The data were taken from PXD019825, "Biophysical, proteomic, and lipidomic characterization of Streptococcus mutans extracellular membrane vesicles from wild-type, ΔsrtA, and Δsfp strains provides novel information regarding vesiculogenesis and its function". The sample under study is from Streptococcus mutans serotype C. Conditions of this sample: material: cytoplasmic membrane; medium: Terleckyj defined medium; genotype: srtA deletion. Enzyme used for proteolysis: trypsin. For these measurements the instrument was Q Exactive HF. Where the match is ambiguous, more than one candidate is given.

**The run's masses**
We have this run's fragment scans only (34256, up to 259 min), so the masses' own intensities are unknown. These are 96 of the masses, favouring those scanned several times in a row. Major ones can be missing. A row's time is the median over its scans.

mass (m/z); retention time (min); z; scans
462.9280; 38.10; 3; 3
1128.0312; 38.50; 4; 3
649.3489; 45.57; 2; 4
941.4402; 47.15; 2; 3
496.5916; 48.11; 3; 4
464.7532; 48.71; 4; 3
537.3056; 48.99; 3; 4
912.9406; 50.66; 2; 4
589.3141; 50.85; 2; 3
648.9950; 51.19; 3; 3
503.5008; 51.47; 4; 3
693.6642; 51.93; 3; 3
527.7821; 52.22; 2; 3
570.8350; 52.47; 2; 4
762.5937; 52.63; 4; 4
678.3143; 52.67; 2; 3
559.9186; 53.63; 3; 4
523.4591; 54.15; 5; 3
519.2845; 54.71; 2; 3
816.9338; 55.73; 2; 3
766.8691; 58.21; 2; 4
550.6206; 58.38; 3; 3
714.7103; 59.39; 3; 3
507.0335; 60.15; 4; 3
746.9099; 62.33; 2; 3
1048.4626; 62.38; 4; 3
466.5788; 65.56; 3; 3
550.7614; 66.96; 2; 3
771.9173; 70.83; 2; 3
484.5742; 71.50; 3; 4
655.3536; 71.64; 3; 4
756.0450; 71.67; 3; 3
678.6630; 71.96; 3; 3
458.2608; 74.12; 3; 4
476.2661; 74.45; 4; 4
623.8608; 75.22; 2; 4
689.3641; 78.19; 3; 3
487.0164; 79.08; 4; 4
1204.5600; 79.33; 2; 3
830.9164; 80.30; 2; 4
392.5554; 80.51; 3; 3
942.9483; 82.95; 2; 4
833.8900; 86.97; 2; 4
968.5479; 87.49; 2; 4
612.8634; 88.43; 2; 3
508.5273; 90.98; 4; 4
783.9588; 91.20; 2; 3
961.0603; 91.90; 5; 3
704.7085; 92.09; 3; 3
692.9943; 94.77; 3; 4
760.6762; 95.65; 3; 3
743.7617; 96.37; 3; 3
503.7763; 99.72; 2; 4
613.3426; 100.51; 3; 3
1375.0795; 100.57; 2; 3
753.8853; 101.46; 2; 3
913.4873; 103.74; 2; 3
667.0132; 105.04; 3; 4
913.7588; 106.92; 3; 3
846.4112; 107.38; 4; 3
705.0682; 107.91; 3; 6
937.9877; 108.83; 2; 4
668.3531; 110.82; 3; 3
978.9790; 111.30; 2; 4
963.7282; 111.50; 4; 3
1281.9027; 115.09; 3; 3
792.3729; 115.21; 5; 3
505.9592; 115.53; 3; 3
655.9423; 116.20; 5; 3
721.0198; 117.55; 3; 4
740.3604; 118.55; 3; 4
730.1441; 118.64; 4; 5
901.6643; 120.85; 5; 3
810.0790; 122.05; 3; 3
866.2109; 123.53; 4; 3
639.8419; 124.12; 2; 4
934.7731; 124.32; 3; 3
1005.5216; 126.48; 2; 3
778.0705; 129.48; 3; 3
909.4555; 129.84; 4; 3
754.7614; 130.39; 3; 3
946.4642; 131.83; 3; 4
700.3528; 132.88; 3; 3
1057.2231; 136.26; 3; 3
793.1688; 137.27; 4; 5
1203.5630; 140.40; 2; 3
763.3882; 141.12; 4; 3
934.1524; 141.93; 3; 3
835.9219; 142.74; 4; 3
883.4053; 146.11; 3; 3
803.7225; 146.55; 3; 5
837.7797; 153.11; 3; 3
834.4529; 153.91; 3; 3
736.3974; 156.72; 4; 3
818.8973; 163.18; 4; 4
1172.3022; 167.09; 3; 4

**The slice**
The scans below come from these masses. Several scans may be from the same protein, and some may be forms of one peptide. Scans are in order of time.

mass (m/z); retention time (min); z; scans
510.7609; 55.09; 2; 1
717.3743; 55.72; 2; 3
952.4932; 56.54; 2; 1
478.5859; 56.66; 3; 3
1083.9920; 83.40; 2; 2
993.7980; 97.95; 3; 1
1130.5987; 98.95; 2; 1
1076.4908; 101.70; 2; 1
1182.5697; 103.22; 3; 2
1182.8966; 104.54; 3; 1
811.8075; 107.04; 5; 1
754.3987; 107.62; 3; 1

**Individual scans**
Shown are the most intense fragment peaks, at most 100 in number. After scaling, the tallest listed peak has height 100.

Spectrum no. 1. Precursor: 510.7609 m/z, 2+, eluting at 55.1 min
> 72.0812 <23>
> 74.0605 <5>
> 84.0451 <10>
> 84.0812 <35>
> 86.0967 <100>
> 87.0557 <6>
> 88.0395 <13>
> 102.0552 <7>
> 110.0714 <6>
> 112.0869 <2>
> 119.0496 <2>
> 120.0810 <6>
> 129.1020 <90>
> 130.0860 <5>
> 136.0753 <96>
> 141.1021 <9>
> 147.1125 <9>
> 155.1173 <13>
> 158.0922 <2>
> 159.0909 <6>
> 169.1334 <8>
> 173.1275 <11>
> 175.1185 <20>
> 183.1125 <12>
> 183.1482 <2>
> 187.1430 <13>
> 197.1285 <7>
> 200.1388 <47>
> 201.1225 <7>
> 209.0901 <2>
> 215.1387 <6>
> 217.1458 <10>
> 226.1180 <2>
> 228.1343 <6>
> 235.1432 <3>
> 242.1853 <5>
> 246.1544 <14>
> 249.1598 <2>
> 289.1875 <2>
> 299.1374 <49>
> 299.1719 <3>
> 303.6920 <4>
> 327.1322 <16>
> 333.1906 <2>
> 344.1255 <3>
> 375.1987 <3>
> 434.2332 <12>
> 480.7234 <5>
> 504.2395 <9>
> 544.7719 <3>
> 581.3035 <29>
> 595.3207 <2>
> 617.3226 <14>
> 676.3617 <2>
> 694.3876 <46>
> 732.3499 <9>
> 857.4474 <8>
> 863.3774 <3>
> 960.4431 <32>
Sequences that fit:
- YYLFTASR	near certain, 99%
Peaks accounted for: 175.1185 -> y1; 333.1906 -> y3; 434.2332 -> y4; 581.3035 -> y5; 694.3876 -> y6; 857.4474 -> y7; 327.1322 -> b2; 158.0922 -> y1-NH3; 299.1374 -> a2; 74.0605 -> Imm-T; 86.0967 -> Imm-L/I; 112.0869 -> Imm-R-NH3; 120.0810 -> Imm-F; 136.0753 -> Imm-Y
Probable co-eluting peptide: NITLKPMDIEEAR [z=3] - 228.1343 -> b2; 246.1544 -> y2; 375.1987 -> y3; 504.2395 -> y4; 617.3226 -> y5; 732.3499 -> y6; 960.4431 -> y8

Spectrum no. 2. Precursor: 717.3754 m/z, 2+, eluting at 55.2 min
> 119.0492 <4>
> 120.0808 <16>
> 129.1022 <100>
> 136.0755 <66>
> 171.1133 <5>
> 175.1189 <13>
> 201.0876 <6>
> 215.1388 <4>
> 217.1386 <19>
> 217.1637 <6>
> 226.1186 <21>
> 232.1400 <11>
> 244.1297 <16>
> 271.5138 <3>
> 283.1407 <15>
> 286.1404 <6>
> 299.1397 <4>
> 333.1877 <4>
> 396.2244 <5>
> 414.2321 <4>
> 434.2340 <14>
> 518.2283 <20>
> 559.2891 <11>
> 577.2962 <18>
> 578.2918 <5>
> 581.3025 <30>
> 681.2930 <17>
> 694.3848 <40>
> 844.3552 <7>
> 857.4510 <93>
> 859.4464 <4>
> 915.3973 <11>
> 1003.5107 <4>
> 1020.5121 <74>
Relative to scan 1, this peptide measures about 413.23 Da heavier. Recurring here: that scan's y1, y3, y4, y5, y6 and y7.
Sequences that fit:
- LGDKYYLFTASR	near certain, 99%
Peaks accounted for: 175.1189 -> y1; 333.1877 -> y3; 434.2340 -> y4; 581.3025 -> y5; 694.3848 -> y6; 857.4510 -> y7; 1020.5121 -> y8; 171.1133 -> b2; 286.1404 -> b3; 414.2321 -> b4; 577.2962 -> b5; 396.2244 -> b4-H2O; 559.2891 -> b5-H2O; 578.2918 -> b10-NH3²⁺; 244.1297 -> int DK; 120.0808 -> Imm-F; 136.0755 -> Imm-Y

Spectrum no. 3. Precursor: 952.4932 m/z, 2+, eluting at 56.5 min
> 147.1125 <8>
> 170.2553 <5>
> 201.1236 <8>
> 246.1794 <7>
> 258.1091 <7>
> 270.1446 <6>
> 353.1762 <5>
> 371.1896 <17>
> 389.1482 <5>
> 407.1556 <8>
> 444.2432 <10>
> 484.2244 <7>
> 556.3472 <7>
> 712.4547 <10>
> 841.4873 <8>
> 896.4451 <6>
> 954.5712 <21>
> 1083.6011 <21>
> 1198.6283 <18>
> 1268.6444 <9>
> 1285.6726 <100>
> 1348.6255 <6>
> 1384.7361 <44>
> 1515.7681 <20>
Sequences that fit:
- LSSTMVSDELERPNVVK	near certain, 99%
Peaks accounted for: 147.1125 -> y1; 246.1794 -> y2; 556.3472 -> y5; 712.4547 -> y6; 841.4873 -> y7; 954.5712 -> y8; 1083.6011 -> y9; 1198.6283 -> y10; 1285.6726 -> y11; 1384.7361 -> y12; 1515.7681 -> y13; 201.1236 -> b2; 1348.6255 -> b12; 1268.6444 -> y11-NH3; 270.1446 -> b3-H2O; 371.1896 -> b4-H2O; 407.1556 -> int SSTM

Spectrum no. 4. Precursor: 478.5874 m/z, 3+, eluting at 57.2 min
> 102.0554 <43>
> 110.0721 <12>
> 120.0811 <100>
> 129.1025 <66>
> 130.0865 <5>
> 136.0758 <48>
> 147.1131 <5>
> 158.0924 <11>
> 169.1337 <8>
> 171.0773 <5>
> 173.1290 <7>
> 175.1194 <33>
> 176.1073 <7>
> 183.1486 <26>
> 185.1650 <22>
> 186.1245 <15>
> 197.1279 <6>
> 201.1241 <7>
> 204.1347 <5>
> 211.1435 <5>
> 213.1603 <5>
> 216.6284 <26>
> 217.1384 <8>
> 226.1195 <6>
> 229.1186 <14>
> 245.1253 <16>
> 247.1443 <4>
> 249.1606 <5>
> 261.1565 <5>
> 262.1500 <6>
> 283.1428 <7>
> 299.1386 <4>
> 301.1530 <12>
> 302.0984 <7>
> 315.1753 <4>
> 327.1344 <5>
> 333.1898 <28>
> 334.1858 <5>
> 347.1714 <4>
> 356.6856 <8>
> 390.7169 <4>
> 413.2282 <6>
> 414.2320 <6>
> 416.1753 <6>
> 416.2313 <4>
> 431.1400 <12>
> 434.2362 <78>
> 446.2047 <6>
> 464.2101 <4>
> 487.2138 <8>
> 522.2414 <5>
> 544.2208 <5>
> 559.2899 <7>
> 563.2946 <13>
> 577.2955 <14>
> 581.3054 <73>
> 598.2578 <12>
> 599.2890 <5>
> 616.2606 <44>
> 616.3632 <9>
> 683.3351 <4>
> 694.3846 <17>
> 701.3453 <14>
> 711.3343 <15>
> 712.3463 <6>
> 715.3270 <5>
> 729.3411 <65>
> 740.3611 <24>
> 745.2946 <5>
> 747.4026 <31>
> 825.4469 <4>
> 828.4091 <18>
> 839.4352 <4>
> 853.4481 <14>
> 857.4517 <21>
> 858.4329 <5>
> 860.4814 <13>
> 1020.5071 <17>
Same neutral mass as scan 2, at another charge, but 2 min later. The peaks in common include scan 2's b5, y1, y3, y4, y5, y6, y7 and y8.
Sequences that fit:
- LGDKYYLFTASR	near certain, 99%
Peaks accounted for: 175.1194 -> y1; 262.1500 -> y2; 333.1898 -> y3; 434.2362 -> y4; 581.3054 -> y5; 694.3846 -> y6; 857.4517 -> y7; 1020.5071 -> y8; 414.2320 -> b4; 577.2955 -> b5; 740.3611 -> b6; 853.4481 -> b7; 158.0924 -> y1-NH3; 245.1253 -> y2-NH3; 315.1753 -> y3-H2O; 416.2313 -> y4-H2O; 563.2946 -> y5-H2O; 839.4352 -> y7-H2O; 559.2899 -> b5-H2O; 825.4469 -> a7; 299.1386 -> int YY-CO; 301.1530 -> int GDK; 327.1344 -> int YY; 120.0811 -> Imm-F; 136.0758 -> Imm-Y

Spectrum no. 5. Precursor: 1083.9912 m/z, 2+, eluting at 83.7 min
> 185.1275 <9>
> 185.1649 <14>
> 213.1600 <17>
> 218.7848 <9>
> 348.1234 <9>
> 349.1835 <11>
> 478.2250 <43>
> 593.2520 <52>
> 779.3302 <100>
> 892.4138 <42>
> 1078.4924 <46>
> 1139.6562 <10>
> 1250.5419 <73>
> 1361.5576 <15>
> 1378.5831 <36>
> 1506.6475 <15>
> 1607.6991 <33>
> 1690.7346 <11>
Sequences that fit:
- VLAEM(ox)TQQGDWIWDESSR	near certain, 99%
Peaks accounted for: 349.1835 -> y3; 478.2250 -> y4; 593.2520 -> y5; 779.3302 -> y6; 892.4138 -> y7; 1078.4924 -> y8; 1250.5419 -> y10; 1506.6475 -> y12; 1607.6991 -> y13; 213.1600 -> b2; 1690.7346 -> y14-CH4SO; 185.1649 -> a2; 185.1275 -> int LA; 348.1234 -> int AEM(ox)

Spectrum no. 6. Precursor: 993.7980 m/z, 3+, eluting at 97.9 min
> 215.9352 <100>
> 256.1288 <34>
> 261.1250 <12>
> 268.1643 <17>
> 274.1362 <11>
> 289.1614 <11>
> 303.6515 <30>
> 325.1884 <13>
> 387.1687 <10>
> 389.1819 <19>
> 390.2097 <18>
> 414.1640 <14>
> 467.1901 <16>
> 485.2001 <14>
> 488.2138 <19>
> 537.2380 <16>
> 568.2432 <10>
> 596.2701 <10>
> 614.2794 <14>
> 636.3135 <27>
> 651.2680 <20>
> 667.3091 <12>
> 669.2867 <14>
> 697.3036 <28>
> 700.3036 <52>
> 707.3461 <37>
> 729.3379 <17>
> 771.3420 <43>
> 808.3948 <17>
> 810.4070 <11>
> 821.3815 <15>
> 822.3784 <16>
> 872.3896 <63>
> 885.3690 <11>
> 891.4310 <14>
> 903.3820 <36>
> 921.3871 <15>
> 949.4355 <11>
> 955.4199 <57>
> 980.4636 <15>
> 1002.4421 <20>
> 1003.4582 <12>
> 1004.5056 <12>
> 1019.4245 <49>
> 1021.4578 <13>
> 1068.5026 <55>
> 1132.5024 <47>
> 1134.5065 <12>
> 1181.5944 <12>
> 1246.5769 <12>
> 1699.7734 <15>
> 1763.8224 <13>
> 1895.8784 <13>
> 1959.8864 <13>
Sequences that fit:
- TATYSYYAVPVAGSSDTLLM(ox)TAYM(ox)TNR	very likely, 90%
Peaks accounted for: 289.1614 -> y2; 390.2097 -> y3; 537.2380 -> y4; 700.3036 -> y5; 771.3420 -> y6; 872.3896 -> y7; 1019.4245 -> y8; 1132.5024 -> y9; 1763.8224 -> y16; 1959.8864 -> y18; 980.4636 -> y18²⁺; 274.1362 -> b3; 921.3871 -> b8; 707.3461 -> y6-CH4SO; 808.3948 -> y7-CH4SO; 955.4199 -> y8-CH4SO; 1068.5026 -> y9-CH4SO; 1181.5944 -> y10-CH4SO; 256.1288 -> b3-H2O; 669.2867 -> b6-H2O; 903.3820 -> b8-H2O; 1002.4421 -> b9-H2O; 268.1643 -> int AVP; 325.1884 -> int PVAG; 414.1640 -> int YSY; 485.2001 -> int SYYA

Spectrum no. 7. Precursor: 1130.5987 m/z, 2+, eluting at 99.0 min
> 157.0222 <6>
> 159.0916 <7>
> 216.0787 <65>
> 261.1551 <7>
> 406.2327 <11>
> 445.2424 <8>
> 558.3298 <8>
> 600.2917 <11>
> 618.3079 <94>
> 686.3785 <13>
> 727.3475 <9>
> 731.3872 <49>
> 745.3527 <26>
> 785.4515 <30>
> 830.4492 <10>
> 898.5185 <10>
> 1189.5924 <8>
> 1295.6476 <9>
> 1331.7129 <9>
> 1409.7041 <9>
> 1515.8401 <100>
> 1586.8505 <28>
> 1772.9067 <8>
Sequences that fit:
- GKNSTWAPSFLIQVLPDGTTK	very likely, 90%
Peaks accounted for: 406.2327 -> y4; 618.3079 -> y6; 731.3872 -> y7; 830.4492 -> y8; 1515.8401 -> y14; 1586.8505 -> y15; 745.3527 -> b7; 1189.5924 -> b11; 600.2917 -> y6-H2O; 727.3475 -> b7-H2O; 445.2424 -> int PSFL; 686.3785 -> int PSFLIQ; 159.0916 -> Imm-W

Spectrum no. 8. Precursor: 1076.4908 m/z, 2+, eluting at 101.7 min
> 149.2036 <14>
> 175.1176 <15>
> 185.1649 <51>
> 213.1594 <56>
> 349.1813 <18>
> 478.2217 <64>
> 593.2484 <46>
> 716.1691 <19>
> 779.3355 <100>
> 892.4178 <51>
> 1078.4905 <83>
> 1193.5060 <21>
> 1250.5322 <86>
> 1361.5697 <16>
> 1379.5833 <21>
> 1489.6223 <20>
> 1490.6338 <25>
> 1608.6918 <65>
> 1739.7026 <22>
Relative to scan 5, the neutral mass is about 15.00 Da lighter. Shared peaks include scan 5's b2, y3, y4, y5, y6, y7, y8 and y10.
Sequences that fit:
- VLAEMTQQ(deam)GDWIWDESSR	very likely, 90%
Peaks accounted for: 175.1176 -> y1; 349.1813 -> y3; 478.2217 -> y4; 593.2484 -> y5; 779.3355 -> y6; 892.4178 -> y7; 1078.4905 -> y8; 1193.5060 -> y9; 1250.5322 -> y10; 1379.5833 -> y11; 1608.6918 -> y13; 1739.7026 -> y14; 213.1594 -> b2; 1361.5697 -> y11-H2O; 1489.6223 -> y12-H2O; 1490.6338 -> y12-NH3; 185.1649 -> a2

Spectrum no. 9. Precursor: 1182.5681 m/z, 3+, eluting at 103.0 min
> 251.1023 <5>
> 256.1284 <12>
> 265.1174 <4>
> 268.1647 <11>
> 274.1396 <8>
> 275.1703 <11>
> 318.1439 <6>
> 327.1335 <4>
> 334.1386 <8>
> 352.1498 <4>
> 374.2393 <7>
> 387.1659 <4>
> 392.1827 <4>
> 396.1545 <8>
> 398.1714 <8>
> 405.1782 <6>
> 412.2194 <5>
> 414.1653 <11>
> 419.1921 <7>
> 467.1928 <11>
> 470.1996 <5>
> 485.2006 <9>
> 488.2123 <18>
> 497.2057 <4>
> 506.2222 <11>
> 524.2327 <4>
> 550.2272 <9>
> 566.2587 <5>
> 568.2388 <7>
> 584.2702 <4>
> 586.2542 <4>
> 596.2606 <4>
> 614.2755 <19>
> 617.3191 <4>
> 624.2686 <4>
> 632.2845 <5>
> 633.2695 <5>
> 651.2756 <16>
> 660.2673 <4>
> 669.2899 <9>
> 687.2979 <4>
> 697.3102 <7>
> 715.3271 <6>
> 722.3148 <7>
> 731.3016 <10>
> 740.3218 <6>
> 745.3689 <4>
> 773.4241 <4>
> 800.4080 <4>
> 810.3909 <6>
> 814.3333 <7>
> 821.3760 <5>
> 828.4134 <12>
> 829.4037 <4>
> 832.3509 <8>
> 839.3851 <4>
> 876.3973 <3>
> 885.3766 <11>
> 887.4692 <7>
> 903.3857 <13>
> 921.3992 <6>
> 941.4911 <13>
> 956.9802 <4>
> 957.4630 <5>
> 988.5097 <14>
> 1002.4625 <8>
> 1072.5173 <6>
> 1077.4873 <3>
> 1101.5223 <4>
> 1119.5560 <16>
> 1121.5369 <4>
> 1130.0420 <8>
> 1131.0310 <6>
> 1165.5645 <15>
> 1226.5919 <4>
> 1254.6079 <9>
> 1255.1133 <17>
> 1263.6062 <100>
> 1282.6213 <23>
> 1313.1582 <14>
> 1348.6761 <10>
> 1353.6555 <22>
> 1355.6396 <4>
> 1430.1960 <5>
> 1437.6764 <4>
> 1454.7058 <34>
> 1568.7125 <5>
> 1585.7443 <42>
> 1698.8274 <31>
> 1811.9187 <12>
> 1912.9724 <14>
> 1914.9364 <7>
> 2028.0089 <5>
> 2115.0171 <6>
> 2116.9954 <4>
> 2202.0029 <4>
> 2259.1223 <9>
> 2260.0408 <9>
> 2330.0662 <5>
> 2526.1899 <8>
Against scan 6, this peptide measures about 566.31 Da heavier. Recurring here: that scan's b3 and b8. Moved by the same mass, divided by the ion's charge: that scan's y8 to 1585.7443 (y14 here), y9 to 1698.8274 (y15 here), y18 to 2526.1899 (y24 here), y18²⁺ to 1263.6062 (y24²⁺ here).
Sequences that fit:
- TATYSYYAVPVAGSSDTLLMTAYMTNRNEVAGK	near certain, 99%
Peaks accounted for: 275.1703 -> y3; 374.2393 -> y4; 617.3191 -> y6; 773.4241 -> y7; 887.4692 -> y8; 988.5097 -> y9; 1119.5560 -> y10; 1282.6213 -> y11; 1353.6555 -> y12; 1454.7058 -> y13; 1585.7443 -> y14; 1698.8274 -> y15; 1811.9187 -> y16; 1912.9724 -> y17; 956.9802 -> y17²⁺; 2028.0089 -> y18; 2115.0171 -> y19; 1101.5223 -> y20²⁺; 1130.0420 -> y21²⁺; 2330.0662 -> y22; 1165.5645 -> y22²⁺; 2526.1899 -> y24; 1263.6062 -> y24²⁺; 1313.1582 -> y25²⁺; 1348.6761 -> y26²⁺; 1430.1960 -> y27²⁺; 274.1396 -> b3; 524.2327 -> b5; 687.2979 -> b6; 921.3992 -> b8; 1437.6764 -> y13-NH3; 1568.7125 -> y14-NH3; 1121.5369 -> y21-NH3²⁺; 1254.6079 -> y24-H2O²⁺; 1255.1133 -> y24-NH3²⁺; 256.1284 -> b3-H2O; 419.1921 -> b4-H2O; 506.2222 -> b5-H2O; 669.2899 -> b6-H2O; 832.3509 -> b7-H2O; 903.3857 -> b8-H2O; 1002.4625 -> b9-H2O; 251.1023 -> int YS; 265.1174 -> int TY; 268.1647 -> int AVP; 327.1335 -> int YY; 334.1386 -> int TYS-H2O; 352.1498 -> int TYS; 396.1545 -> int YSY-H2O; 398.1714 -> int YYA; 412.2194 -> int PVAGS; 414.1653 -> int YSY; 467.1928 -> int MTAY; 485.2006 -> int SYYA

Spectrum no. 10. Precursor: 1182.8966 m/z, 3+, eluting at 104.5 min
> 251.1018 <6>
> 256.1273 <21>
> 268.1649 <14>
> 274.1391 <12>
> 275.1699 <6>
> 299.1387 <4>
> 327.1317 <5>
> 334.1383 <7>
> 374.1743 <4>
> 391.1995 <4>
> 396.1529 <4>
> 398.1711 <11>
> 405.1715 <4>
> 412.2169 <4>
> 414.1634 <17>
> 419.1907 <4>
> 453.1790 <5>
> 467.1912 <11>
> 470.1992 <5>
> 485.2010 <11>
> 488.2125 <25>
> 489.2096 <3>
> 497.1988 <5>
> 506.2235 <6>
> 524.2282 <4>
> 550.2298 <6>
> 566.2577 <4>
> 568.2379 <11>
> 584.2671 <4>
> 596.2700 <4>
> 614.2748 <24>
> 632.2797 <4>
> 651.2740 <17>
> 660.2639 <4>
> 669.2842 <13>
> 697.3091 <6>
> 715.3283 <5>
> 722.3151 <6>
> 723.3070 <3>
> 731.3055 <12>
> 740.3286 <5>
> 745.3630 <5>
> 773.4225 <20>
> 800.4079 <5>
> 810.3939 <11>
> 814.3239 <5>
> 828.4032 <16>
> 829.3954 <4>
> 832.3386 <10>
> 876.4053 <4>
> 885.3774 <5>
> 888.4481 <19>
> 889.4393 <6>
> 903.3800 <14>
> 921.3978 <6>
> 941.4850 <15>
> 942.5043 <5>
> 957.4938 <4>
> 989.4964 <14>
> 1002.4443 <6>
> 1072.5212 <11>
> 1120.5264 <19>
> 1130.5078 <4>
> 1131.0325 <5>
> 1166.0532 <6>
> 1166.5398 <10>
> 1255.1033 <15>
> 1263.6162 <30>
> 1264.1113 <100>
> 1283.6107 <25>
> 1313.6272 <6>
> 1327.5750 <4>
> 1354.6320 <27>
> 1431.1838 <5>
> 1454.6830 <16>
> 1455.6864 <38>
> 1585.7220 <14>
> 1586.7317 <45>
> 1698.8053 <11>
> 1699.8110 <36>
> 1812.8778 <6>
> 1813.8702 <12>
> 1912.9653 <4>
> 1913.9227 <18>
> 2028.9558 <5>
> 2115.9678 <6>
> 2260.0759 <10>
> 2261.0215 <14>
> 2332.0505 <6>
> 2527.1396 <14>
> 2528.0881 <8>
Compared with scan 9, the neutral mass is about 0.99 Da heavier. The peaks in common include scan 9's b3, b5, b8, y3 and y7. Shifted by that mass: that scan's y8 to 888.4481, y9 to 989.4964, y10 to 1120.5264, y11 to 1283.6107, y12 to 1354.6320.
Sequences that fit:
- TATYSYYAVPVAGSSDTLLMTAYMTN(deam)RNEVAGK	very likely, 95%
Peaks accounted for: 275.1699 -> y3; 773.4225 -> y7; 888.4481 -> y8; 989.4964 -> y9; 1120.5264 -> y10; 1283.6107 -> y11; 1354.6320 -> y12; 1455.6864 -> y13; 1586.7317 -> y14; 1699.8110 -> y15; 1812.8778 -> y16; 1913.9227 -> y17; 957.4938 -> y17²⁺; 2028.9558 -> y18; 2115.9678 -> y19; 2260.0759 -> y21; 1166.0532 -> y22²⁺; 1264.1113 -> y24²⁺; 1313.6272 -> y25²⁺; 274.1391 -> b3; 524.2282 -> b5; 921.3978 -> b8; 1255.1033 -> y24-H2O²⁺; 256.1273 -> b3-H2O; 419.1907 -> b4-H2O; 506.2235 -> b5-H2O; 669.2842 -> b6-H2O; 832.3386 -> b7-H2O; 903.3800 -> b8-H2O; 1002.4443 -> b9-H2O; 251.1018 -> int YS; 268.1649 -> int AVP; 299.1387 -> int YY-CO; 327.1317 -> int YY; 396.1529 -> int YSY-H2O; 398.1711 -> int YYA; 412.2169 -> int PVAGS; 414.1634 -> int YSY; 467.1912 -> int MTAY; 485.2010 -> int SYYA; 1813.8702 -> y16+i

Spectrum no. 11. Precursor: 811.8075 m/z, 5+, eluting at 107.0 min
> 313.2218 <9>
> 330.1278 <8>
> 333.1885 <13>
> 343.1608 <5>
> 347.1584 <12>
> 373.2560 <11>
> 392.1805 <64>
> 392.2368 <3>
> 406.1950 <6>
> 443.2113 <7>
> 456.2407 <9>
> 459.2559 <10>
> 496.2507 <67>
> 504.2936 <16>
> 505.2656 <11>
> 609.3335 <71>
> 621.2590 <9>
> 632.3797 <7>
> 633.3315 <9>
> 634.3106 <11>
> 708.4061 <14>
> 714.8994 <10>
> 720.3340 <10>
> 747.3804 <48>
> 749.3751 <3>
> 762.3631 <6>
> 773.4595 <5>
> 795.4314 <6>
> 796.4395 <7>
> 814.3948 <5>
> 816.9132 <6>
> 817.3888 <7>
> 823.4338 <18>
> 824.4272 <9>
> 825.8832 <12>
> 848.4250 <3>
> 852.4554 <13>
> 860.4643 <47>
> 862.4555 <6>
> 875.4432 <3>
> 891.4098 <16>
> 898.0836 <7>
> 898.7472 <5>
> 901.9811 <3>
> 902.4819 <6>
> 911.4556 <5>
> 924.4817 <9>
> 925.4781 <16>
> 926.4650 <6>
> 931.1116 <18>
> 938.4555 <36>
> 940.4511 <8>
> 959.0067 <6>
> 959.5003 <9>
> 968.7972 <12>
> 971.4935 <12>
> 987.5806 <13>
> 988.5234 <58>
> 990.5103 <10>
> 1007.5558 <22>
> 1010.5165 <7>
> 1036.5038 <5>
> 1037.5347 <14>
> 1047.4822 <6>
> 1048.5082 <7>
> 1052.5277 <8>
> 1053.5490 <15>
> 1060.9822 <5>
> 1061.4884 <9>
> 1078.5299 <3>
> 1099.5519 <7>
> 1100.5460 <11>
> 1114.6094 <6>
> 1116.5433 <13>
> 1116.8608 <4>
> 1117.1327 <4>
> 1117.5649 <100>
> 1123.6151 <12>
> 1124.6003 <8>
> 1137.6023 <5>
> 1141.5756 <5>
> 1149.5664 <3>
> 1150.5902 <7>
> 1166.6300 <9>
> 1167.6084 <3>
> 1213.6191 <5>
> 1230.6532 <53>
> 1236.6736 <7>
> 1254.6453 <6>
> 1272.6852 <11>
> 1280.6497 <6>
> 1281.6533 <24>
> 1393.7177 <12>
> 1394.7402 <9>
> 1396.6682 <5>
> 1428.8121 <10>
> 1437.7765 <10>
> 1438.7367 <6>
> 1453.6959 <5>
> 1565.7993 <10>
Sequences that fit: unknown

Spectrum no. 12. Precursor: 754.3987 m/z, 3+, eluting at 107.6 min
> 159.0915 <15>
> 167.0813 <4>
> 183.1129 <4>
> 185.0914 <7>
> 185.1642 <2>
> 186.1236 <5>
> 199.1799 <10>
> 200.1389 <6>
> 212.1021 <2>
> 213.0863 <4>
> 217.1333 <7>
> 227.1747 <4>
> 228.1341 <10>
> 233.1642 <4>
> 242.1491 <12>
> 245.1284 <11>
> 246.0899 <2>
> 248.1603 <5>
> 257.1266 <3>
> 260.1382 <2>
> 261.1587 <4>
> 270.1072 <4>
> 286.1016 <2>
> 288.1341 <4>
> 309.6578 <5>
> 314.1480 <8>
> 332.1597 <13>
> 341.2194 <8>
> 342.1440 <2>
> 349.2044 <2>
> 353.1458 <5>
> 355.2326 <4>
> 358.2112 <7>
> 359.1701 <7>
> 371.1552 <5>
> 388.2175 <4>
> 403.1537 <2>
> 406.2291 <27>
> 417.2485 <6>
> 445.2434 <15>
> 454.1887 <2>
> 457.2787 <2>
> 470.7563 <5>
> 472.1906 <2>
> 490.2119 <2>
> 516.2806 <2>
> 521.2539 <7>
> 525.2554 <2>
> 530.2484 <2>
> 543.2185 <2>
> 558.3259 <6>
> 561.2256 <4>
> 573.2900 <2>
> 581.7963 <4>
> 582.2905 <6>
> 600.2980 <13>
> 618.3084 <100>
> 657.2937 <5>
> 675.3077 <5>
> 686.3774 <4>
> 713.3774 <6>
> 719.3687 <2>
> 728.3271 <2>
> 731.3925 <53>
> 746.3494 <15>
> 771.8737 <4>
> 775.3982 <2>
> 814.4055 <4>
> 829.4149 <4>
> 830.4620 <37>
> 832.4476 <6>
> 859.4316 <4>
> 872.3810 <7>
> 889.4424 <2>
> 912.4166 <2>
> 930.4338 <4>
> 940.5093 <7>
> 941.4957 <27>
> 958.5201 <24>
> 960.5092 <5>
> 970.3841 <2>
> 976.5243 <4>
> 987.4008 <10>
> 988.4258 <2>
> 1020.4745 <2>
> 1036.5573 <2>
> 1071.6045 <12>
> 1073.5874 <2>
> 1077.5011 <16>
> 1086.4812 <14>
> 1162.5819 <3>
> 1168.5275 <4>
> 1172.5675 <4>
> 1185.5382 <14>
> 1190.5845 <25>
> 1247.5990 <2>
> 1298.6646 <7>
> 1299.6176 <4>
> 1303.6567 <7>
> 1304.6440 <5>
Against scan 7, this peptide measures about 0.99 Da heavier. Recurring here: that scan's y4, y6, y7 and y8. Shifted by that mass: that scan's b7 to 746.3494, b11 to 1190.5845.
Sequences that fit:
- GKN(deam)STWAPSFLIQVLPDGTTK	very likely, 95%
Peaks accounted for: 248.1603 -> y2; 349.2044 -> y3; 406.2291 -> y4; 521.2539 -> y5; 618.3084 -> y6; 309.6578 -> y6²⁺; 731.3925 -> y7; 830.4620 -> y8; 958.5201 -> y9; 1071.6045 -> y10; 186.1236 -> b2; 675.3077 -> b6; 746.3494 -> b7; 930.4338 -> b9; 1077.5011 -> b10; 1190.5845 -> b11; 1303.6567 -> b12; 388.2175 -> y4-H2O; 600.2980 -> y6-H2O; 713.3774 -> y7-H2O; 940.5093 -> y9-H2O; 941.4957 -> y9-NH3; 470.7563 -> y9-H2O²⁺; 371.1552 -> b4-NH3; 657.2937 -> b6-H2O; 912.4166 -> b9-H2O; 530.2484 -> b10-H2O²⁺; 1172.5675 -> b11-H2O; 1162.5819 -> a11; 167.0813 -> int PS-H2O; 185.0914 -> int PS; 199.1799 -> int LI-CO; 200.1389 -> int QV-CO; 213.0863 -> int PD; 227.1747 -> int LI; 228.1341 -> int QV; 233.1642 -> int FL-CO; 242.1491 -> int IQ; 260.1382 -> int TW-CO; 261.1587 -> int FL; 270.1072 -> int PDG; 288.1341 -> int TW; 314.1480 -> int PSF-H2O; 332.1597 -> int PSF; 341.2194 -> int IQV; 355.2326 -> int LIQ; 359.1701 -> int TWA; 445.2434 -> int PSFL; 558.3259 -> int PSFLI; 159.0915 -> Imm-W

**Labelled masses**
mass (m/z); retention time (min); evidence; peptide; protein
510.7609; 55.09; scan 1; YYLFTASR; ftf
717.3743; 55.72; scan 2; LGDKYYLFTASR; ftf
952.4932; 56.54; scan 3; LSSTMVSDELERPNVVK; ftf
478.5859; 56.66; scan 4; LGDKYYLFTASR; ftf
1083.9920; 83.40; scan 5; VLAEM(ox)TQQGDWIWDESSR; ftf
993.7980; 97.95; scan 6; TATYSYYAVPVAGSSDTLLM(ox)TAYM(ox)TNR; ftf
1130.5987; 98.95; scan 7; GKNSTWAPSFLIQVLPDGTTK; ftf
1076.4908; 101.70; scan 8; VLAEMTQQ(deam)GDWIWDESSR; ftf
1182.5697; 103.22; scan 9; TATYSYYAVPVAGSSDTLLMTAYMTNRNEVAGK; ftf
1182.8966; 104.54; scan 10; TATYSYYAVPVAGSSDTLLMTAYMTN(deam)RNEVAGK; ftf
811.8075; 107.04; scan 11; unknown; -
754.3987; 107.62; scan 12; GKN(deam)STWAPSFLIQVLPDGTTK; ftf

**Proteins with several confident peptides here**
- Scans 1, 2, 3, 4, 5, 6, 7, 8, 9, 10 and 12: 7 peptides of Levansucrase (ftf, P11701). These scans cover residues 489-517 and 572-643 of its 795 residues.